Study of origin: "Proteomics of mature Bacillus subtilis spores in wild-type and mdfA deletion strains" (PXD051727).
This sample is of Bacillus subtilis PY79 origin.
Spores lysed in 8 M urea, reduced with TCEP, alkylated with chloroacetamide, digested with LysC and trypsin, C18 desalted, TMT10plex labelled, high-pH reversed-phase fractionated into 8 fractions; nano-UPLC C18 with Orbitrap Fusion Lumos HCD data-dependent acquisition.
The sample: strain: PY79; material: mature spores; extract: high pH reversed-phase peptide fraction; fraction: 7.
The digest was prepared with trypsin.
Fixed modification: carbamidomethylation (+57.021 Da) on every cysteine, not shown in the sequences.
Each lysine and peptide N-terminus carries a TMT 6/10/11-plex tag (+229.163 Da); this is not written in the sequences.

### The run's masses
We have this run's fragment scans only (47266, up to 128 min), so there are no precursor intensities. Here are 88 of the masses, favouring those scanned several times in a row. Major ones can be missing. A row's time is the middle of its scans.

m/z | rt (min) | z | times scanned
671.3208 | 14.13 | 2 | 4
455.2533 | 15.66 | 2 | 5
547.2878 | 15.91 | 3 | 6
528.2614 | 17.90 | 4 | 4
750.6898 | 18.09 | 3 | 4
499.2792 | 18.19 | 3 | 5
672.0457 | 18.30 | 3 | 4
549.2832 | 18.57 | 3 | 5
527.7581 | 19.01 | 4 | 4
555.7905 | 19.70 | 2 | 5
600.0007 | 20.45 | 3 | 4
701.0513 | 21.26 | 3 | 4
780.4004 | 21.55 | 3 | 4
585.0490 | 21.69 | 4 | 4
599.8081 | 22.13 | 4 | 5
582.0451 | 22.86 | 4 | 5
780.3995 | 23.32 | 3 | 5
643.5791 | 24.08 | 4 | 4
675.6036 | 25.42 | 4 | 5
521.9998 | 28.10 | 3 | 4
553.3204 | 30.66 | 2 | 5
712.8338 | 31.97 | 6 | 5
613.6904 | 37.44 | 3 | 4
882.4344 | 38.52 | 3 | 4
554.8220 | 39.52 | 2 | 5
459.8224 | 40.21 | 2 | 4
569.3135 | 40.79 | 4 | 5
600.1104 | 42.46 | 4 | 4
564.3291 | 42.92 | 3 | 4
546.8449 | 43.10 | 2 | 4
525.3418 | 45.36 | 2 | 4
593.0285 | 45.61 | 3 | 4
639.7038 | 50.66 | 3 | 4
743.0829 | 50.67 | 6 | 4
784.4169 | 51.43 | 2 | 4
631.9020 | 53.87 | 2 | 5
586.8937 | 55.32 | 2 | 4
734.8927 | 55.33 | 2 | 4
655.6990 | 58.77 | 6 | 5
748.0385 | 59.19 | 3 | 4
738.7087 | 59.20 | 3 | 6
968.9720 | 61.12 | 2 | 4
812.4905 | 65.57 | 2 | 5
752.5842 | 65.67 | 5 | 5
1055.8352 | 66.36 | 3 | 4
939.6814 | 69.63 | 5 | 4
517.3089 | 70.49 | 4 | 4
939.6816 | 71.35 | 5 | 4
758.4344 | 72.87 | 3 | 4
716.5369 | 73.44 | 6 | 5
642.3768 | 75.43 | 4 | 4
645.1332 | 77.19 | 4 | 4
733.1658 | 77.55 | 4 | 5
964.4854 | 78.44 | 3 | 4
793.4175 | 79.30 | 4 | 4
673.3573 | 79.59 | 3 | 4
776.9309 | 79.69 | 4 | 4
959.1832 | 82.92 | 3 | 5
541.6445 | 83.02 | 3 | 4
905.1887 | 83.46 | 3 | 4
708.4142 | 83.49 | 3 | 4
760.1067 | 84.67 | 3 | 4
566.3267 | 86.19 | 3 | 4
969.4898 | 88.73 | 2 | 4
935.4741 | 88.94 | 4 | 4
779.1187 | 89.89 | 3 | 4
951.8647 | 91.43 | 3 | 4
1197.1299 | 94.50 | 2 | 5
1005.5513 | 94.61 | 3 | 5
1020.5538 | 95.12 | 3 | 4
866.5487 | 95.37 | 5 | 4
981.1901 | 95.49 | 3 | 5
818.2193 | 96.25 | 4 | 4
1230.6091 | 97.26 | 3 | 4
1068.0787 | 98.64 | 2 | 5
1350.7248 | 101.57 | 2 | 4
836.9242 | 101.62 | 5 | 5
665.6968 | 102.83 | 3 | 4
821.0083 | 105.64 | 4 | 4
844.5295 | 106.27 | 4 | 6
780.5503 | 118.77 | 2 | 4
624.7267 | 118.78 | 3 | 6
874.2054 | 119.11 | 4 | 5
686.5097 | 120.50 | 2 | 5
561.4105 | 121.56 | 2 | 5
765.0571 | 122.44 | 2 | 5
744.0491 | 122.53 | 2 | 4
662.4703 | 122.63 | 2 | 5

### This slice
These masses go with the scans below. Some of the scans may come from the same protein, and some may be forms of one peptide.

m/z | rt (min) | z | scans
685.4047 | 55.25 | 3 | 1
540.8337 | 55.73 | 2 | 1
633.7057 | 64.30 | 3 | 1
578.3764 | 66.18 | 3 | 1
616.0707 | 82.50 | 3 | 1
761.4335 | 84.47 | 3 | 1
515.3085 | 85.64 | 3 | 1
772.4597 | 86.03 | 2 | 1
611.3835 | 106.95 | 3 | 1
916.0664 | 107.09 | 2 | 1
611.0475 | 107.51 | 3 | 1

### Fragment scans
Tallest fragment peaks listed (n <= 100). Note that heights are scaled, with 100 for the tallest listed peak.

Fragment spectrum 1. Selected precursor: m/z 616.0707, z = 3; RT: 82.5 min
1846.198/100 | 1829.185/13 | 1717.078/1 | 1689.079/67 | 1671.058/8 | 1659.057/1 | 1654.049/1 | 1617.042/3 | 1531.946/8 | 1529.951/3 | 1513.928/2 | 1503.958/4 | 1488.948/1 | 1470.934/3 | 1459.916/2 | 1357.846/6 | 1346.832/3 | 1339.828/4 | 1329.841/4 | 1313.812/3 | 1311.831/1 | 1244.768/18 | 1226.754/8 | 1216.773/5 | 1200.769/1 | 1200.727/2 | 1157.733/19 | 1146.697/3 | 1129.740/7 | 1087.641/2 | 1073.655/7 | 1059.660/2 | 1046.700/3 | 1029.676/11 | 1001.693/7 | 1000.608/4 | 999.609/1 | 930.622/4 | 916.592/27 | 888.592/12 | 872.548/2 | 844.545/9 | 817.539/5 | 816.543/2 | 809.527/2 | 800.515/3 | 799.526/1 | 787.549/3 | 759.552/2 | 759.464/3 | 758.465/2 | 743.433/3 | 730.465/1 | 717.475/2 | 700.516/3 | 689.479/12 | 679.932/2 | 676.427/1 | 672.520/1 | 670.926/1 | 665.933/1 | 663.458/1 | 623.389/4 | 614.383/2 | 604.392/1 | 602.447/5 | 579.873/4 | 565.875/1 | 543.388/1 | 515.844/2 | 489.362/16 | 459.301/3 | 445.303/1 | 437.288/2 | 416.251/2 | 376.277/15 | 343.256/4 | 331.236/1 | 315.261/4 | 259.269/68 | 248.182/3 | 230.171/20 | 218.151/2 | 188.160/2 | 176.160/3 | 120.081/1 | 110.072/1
Candidates:
1. IKSELQSLLK - 0.99
Marked peaks:
mz,ion
376.277,y1+
489.362,y2+
602.447,y3+
689.479,y4+
817.539,y5+
930.622,y6+
1059.660,y7+
1146.697,y8+
1503.958,y9+
343.256,b1+
700.516,b2+
787.549,b3+
916.592,b4+
1029.676,b5+
1157.733,b6+
1244.768,b7+
1357.846,b8+
1470.934,b9+
799.526,y5-H2O+
800.515,y5-NH3+
1226.754,b7-H2O+
315.261,a1+
672.520,a2+
759.552,a3+
888.592,a4+
1129.740,a6+
1216.773,a7+
1846.198,parent+
230.171,cleaved tag

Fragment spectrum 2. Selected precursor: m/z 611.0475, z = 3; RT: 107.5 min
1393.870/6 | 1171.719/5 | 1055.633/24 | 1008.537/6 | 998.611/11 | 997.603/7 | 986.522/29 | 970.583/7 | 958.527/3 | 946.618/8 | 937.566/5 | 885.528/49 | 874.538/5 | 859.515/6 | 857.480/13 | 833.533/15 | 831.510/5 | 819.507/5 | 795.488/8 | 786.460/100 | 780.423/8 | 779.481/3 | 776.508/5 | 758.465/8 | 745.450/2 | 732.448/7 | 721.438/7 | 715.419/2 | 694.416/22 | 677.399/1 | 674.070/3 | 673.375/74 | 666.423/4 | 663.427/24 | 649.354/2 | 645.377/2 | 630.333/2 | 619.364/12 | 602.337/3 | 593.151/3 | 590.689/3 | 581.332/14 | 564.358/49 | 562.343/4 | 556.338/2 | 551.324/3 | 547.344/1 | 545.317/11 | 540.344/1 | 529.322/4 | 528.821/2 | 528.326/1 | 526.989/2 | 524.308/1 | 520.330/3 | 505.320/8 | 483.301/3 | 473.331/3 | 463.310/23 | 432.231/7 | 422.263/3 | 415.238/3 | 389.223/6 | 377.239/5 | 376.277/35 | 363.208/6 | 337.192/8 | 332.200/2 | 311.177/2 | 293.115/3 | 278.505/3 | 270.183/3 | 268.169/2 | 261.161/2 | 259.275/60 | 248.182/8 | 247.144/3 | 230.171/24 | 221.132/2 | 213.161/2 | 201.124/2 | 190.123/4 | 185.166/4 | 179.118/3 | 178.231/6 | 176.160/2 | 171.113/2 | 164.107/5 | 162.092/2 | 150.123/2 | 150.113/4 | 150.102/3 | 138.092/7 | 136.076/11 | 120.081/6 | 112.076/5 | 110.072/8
Candidates:
1. SDLQLVLGLVTSK - 0.99
Marked peaks:
mz,ion
376.277,y1+
463.310,y2+
564.358,y3+
663.427,y4+
776.508,y5+
833.533,y6+
946.618,y7+
432.231,b2+
545.317,b3+
673.375,b4+
786.460,b5+
885.528,b6+
998.611,b7+
1055.633,b8+
645.377,a4+
758.465,a5+
171.113,int. LG
185.166,int. LV-CO
201.124,int. VT
213.161,int. LV
270.183,int. VLG
230.171,cleaved tag

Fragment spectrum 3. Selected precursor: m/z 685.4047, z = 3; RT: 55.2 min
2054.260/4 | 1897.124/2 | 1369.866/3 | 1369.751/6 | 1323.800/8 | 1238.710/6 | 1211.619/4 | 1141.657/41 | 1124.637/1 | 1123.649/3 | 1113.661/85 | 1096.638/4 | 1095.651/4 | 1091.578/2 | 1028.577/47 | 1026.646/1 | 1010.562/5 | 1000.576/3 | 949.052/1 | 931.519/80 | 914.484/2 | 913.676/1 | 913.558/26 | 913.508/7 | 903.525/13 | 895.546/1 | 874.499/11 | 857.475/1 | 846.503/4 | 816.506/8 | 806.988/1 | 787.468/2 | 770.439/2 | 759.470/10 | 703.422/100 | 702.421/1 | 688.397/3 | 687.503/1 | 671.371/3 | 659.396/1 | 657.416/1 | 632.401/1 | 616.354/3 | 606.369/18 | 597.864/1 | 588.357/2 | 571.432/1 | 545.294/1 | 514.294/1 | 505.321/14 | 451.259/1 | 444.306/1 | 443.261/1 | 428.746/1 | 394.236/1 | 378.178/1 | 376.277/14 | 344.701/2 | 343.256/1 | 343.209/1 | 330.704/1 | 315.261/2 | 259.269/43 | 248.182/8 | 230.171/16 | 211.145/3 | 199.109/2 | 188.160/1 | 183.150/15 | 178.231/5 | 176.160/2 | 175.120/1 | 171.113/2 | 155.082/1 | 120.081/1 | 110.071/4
Candidates:
1. RSGASVSGPIPLPTEK - 0.99
Marked peaks:
mz,ion
376.277,y1+
505.321,y2+
606.369,y3+
703.422,y4+
816.506,y5+
913.558,y6+
1026.646,y7+
688.397,b5+
344.701,b5++
787.468,b6+
394.236,b6++
874.499,b7+
931.519,b8+
1028.577,b9+
1141.657,b10+
1238.710,b11+
588.357,y3-H2O+
343.209,y4-H2O++
895.546,y6-H2O+
671.371,b5-NH3+
770.439,b6-NH3+
857.475,b7-NH3+
428.746,b7-H2O++
913.508,b8-H2O+
1010.562,b9-H2O+
1123.649,b10-H2O+
1124.637,b10-NH3+
759.470,a6+
846.503,a7+
903.525,a8+
1000.576,a9+
1113.661,a10+
155.082,int. GP
171.113,int. PT-CO
183.150,int. PI-CO
199.109,int. PT
211.145,int. PI
230.171,cleaved tag

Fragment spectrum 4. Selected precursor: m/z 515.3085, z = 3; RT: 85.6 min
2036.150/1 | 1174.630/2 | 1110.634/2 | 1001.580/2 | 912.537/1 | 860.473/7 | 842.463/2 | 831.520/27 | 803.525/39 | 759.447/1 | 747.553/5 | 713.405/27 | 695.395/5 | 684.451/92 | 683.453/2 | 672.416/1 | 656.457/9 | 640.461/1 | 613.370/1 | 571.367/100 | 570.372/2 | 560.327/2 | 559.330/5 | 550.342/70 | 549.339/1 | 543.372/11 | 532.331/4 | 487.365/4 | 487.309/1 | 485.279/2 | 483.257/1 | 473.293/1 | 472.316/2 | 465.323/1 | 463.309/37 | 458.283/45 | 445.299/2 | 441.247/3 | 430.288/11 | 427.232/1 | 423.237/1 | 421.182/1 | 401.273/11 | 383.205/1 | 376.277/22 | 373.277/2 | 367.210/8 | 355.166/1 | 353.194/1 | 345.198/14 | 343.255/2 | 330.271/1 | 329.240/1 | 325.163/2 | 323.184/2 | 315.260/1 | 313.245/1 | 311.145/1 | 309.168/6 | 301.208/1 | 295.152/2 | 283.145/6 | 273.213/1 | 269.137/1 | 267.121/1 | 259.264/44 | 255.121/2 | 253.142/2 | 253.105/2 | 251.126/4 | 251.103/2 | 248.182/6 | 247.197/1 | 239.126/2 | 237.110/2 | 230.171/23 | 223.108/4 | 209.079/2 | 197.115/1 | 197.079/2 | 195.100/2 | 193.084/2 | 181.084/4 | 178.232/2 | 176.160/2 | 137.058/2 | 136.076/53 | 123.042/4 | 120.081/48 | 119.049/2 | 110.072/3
Candidates:
1. DLLLFYSSK - 0.99
Marked peaks:
mz,ion
376.277,y1+
463.309,y2+
550.342,y3+
713.405,y4+
860.473,y5+
345.198,b1+
458.283,b2+
571.367,b3+
684.451,b4+
831.520,b5+
445.299,y2-H2O+
532.331,y3-H2O+
695.395,y4-H2O+
842.463,y5-H2O+
430.288,a2+
543.372,a3+
656.457,a4+
803.525,a5+
223.108,int. YS-CO
251.103,int. YS
120.081,immonium F
136.076,immonium Y
230.171,cleaved tag

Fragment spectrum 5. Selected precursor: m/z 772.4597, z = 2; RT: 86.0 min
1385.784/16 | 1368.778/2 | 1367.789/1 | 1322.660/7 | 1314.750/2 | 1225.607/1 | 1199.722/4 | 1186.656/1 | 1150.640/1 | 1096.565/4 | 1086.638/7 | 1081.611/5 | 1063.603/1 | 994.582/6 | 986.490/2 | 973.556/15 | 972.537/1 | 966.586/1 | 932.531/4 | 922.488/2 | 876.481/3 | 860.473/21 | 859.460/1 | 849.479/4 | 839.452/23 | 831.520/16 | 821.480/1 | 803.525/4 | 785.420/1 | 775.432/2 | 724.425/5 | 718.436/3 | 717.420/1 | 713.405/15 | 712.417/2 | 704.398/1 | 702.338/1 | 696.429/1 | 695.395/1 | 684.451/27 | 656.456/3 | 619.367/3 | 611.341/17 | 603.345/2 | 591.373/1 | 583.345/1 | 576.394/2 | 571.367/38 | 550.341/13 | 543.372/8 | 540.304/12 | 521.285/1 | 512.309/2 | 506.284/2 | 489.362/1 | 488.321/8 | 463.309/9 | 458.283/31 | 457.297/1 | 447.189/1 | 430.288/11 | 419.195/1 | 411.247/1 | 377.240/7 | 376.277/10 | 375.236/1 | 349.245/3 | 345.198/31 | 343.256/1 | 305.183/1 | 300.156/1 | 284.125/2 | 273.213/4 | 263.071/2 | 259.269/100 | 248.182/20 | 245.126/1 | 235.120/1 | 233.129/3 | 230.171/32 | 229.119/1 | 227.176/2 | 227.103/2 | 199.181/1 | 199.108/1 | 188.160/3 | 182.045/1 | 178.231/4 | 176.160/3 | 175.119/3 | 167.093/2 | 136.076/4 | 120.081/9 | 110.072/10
The same neutral mass as scan 4, at another charge and at about the same time. Shared peaks include scan 4's b3+, b4+, b5+, y1+, y2+, y3+, y4+ and y5+.
Candidates:
1. DLLLFYSSK - 0.99
Marked peaks:
mz,ion
376.277,y1+
463.309,y2+
550.341,y3+
713.405,y4+
860.473,y5+
973.556,y6+
1086.638,y7+
1199.722,y8+
345.198,b1+
458.283,b2+
571.367,b3+
684.451,b4+
831.520,b5+
994.582,b6+
1081.611,b7+
695.395,y4-H2O+
1063.603,b7-H2O+
1150.640,b8-H2O+
430.288,a2+
543.372,a3+
656.456,a4+
803.525,a5+
966.586,a6+
199.181,int. LL-CO
227.176,int. LL
120.081,immonium F
136.076,immonium Y
230.171,cleaved tag

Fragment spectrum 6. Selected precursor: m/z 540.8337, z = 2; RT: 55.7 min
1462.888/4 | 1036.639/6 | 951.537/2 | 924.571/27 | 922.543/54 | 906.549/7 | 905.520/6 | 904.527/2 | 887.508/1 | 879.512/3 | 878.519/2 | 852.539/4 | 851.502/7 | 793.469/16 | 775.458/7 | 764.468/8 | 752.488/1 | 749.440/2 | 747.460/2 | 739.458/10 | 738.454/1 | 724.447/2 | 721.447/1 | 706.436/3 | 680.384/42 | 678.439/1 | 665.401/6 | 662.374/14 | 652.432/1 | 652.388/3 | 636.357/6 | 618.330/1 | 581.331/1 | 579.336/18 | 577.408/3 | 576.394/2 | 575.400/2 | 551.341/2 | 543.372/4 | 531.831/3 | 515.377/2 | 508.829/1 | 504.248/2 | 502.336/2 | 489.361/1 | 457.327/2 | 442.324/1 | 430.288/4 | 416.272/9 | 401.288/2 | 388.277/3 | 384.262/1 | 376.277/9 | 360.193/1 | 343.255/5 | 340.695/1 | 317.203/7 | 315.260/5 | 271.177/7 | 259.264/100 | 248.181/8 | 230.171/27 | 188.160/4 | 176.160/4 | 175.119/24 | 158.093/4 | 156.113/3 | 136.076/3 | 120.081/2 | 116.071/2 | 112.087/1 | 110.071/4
Candidates:
1. SVYTILR - 0.99
Marked peaks:
mz,ion
175.119,y1+
401.288,y3+
502.336,y4+
665.401,y5+
764.468,y6+
317.203,b1+
416.272,b2+
579.336,b3+
680.384,b4+
793.469,b5+
906.549,b6+
158.093,y1-NH3+
271.177,y2-NH3+
384.262,y3-NH3+
662.374,b4-H2O+
775.458,b5-H2O+
388.277,a2+
551.341,a3+
652.388,a4+
531.831,parent-H2O++
112.087,immonium R-NH3
136.076,immonium Y
230.171,cleaved tag

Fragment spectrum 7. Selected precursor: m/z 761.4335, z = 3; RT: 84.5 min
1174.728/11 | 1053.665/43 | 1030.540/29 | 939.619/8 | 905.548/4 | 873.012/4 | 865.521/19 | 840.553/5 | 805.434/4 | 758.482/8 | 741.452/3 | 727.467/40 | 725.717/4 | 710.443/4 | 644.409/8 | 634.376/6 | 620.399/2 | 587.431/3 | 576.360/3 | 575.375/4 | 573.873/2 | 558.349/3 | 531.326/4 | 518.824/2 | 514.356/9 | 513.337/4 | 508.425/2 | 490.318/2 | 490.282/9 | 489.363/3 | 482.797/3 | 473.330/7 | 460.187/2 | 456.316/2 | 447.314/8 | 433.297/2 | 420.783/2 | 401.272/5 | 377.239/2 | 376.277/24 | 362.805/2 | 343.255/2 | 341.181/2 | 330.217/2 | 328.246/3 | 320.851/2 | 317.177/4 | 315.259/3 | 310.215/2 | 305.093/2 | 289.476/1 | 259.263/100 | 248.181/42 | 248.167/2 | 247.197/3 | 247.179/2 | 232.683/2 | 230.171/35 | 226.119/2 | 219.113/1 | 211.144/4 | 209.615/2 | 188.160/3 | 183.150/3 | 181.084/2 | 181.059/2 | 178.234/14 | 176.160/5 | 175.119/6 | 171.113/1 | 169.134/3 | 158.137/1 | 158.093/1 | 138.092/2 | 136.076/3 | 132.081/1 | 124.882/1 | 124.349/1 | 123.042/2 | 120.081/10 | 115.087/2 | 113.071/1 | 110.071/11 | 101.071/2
Candidates:
1. RLIDIVNPTPQTVDALMR with an M+1 precursor - 0.80
Marked peaks:
mz,ion
175.119,y1+
490.282,y4+
805.434,y7+
1030.540,y9+
727.467,b4+
840.553,b5+
420.783,b5++
939.619,b6+
1053.665,b7+
158.093,y1-NH3+
710.443,b4-NH3+
518.824,b7-NH3++
101.071,immonium Q
230.171,cleaved tag

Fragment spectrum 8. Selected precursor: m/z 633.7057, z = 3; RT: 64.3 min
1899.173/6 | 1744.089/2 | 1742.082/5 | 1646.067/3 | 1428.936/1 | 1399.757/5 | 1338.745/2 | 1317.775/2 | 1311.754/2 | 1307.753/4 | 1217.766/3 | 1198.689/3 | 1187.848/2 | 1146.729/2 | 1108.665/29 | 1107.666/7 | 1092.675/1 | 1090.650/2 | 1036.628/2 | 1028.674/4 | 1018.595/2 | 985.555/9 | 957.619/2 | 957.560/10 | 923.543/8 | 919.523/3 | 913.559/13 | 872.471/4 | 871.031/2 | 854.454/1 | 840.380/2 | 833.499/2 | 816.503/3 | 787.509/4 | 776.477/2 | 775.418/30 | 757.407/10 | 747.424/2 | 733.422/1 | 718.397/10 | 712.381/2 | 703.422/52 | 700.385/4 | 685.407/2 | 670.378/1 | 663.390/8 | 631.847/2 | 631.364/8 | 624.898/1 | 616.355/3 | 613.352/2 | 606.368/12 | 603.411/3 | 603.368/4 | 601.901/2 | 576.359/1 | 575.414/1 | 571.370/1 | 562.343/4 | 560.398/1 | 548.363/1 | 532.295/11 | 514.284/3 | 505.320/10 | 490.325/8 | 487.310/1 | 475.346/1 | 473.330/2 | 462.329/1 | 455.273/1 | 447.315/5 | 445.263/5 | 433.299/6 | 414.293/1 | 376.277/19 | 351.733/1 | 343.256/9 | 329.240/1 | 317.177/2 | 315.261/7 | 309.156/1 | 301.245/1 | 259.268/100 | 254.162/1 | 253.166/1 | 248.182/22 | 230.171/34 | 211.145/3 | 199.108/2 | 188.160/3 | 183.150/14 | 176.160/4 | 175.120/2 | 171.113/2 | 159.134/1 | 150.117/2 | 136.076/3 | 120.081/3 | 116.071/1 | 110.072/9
Candidates:
1. SGASVSGPIPLPTEK with an M+1 precursor - 0.99
Marked peaks:
mz,ion
376.277,y1+
505.320,y2+
253.166,y2++
606.368,y3+
703.422,y4+
816.503,y5+
913.559,y6+
445.263,b3+
532.295,b4+
631.364,b5+
718.397,b6+
775.418,b7+
872.471,b8+
985.555,b9+
487.310,y2-H2O+
685.407,y4-H2O+
514.284,b4-H2O+
613.352,b5-H2O+
700.385,b6-H2O+
757.407,b7-H2O+
854.454,b8-H2O+
603.368,a5+
747.424,a7+
957.560,a9+
230.171,cleaved tag

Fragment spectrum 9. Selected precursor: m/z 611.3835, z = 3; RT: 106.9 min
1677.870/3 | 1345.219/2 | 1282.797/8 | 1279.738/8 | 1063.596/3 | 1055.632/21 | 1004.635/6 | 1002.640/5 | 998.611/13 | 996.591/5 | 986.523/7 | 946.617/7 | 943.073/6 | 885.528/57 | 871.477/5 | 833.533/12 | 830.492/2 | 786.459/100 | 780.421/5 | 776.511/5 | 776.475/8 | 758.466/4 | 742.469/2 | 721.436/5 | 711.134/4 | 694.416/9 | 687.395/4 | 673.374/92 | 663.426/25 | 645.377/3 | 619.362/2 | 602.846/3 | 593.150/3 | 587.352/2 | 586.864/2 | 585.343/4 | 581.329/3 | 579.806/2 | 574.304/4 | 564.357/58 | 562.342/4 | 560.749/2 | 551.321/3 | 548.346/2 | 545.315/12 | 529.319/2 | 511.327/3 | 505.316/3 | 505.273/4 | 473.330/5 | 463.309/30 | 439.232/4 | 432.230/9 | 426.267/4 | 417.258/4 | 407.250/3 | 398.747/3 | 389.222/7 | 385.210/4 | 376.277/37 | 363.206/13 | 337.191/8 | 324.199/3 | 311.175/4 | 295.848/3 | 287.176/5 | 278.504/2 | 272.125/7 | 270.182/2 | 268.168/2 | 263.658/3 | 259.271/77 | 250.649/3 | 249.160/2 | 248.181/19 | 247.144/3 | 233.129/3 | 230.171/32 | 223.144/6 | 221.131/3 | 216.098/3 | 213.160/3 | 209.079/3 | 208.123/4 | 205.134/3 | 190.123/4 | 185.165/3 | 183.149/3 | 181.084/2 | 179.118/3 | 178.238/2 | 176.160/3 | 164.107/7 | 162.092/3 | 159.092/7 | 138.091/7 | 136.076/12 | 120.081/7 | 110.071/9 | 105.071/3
Candidates:
1. SDLQLVLGLVTSK with an M+1 precursor - 0.99
Marked peaks:
mz,ion
376.277,y1+
463.309,y2+
564.357,y3+
663.426,y4+
776.511,y5+
833.533,y6+
946.617,y7+
432.230,b2+
545.315,b3+
673.374,b4+
786.459,b5+
885.528,b6+
998.611,b7+
1055.632,b8+
645.377,a4+
758.466,a5+
185.165,int. LV-CO
213.160,int. LV
270.182,int. VLG
230.171,cleaved tag

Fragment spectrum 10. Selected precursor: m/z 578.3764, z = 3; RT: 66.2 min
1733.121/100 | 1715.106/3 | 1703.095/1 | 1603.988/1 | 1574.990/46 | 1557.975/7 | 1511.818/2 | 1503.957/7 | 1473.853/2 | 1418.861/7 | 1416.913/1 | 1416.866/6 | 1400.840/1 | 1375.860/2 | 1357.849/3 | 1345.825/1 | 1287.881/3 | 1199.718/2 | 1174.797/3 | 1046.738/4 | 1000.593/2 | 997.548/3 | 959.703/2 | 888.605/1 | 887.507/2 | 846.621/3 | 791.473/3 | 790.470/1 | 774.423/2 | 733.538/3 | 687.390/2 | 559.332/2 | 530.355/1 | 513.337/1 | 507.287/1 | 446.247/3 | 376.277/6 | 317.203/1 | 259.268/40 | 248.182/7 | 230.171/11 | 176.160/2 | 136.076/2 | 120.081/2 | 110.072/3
Candidates:
1. SELQSLLKK - 0.90
Marked peaks:
mz,ion
376.277,y1+
733.538,y2+
846.621,y3+
959.703,y4+
1046.738,y5+
1174.797,y6+
1287.881,y7+
1416.913,y8+
317.203,b1+
446.247,b2+
559.332,b3+
687.390,b4+
774.423,b5+
887.507,b6+
1000.593,b7+
1357.849,b8+
1733.121,parent+
230.171,cleaved tag

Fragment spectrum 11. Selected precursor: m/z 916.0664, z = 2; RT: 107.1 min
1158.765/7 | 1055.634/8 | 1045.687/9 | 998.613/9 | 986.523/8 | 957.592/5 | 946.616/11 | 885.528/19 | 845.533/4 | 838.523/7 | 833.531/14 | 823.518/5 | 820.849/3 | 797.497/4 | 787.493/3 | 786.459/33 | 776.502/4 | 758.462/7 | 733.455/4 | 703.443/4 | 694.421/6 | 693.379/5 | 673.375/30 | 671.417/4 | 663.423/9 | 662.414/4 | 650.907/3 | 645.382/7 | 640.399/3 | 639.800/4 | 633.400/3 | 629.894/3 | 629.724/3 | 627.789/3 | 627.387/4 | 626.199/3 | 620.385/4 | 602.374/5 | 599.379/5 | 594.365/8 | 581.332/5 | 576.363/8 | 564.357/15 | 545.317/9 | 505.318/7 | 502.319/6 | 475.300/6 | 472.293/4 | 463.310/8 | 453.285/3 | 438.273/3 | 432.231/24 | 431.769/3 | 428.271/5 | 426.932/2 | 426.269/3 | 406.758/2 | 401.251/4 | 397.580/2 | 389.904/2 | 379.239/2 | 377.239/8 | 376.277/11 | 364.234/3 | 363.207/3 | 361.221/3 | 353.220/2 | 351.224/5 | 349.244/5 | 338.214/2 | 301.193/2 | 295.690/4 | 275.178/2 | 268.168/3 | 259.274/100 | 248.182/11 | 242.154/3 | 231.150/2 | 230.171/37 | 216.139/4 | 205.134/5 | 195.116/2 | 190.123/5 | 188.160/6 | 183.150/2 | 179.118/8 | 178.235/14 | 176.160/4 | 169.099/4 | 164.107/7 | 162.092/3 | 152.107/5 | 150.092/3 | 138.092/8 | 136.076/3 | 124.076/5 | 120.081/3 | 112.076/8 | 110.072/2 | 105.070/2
Same neutral mass as scan 2, in a different charge state and at about the same time. Recurring here: that scan's b7+, b8+, y1+, y2+, y3+, y4+, y6+ and y7+.
Candidates:
1. SDLQLVLGLVTSK - 0.99
Marked peaks:
mz,ion
376.277,y1+
463.310,y2+
564.357,y3+
663.423,y4+
833.531,y6+
946.616,y7+
1045.687,y8+
1158.765,y9+
432.231,b2+
545.317,b3+
673.375,b4+
786.459,b5+
885.528,b6+
998.613,b7+
1055.634,b8+
645.382,a4+
758.462,a5+
230.171,cleaved tag

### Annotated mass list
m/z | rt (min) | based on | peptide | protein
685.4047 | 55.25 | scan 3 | RSGASVSGPIPLPTEK | rpsJ
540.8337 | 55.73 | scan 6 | SVYTILR | rpsJ
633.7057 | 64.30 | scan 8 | SGASVSGPIPLPTEK with an M+1 precursor | rpsJ
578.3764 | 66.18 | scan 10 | SELQSLLKK | htpG
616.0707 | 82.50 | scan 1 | IKSELQSLLK | htpG
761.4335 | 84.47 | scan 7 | RLIDIVNPTPQTVDALMR with an M+1 precursor (uncertain) | rpsJ, if the peptide is right
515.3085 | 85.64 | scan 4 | DLLLFYSSK | htpG
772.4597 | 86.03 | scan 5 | DLLLFYSSK | htpG
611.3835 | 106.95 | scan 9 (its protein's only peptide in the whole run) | SDLQLVLGLVTSK with an M+1 precursor | yxjG (rests on one peptide)
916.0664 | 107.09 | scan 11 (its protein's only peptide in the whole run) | SDLQLVLGLVTSK | yxjG (rests on one peptide)
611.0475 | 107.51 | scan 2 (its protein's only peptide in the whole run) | SDLQLVLGLVTSK | yxjG (rests on one peptide)

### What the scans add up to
- Scans 1, 4, 5 and 10: 3 peptides of Chaperone protein HtpG (htpG, P46208). These scans cover residues 361-371 and 404-412 of its 626 residues.
- Scans 3, 6 and 8: 3 peptides of Small ribosomal subunit protein uS10 (rpsJ, P21471). These scans cover residues 31-53 of its 102 residues. Scan 7 may belong here too.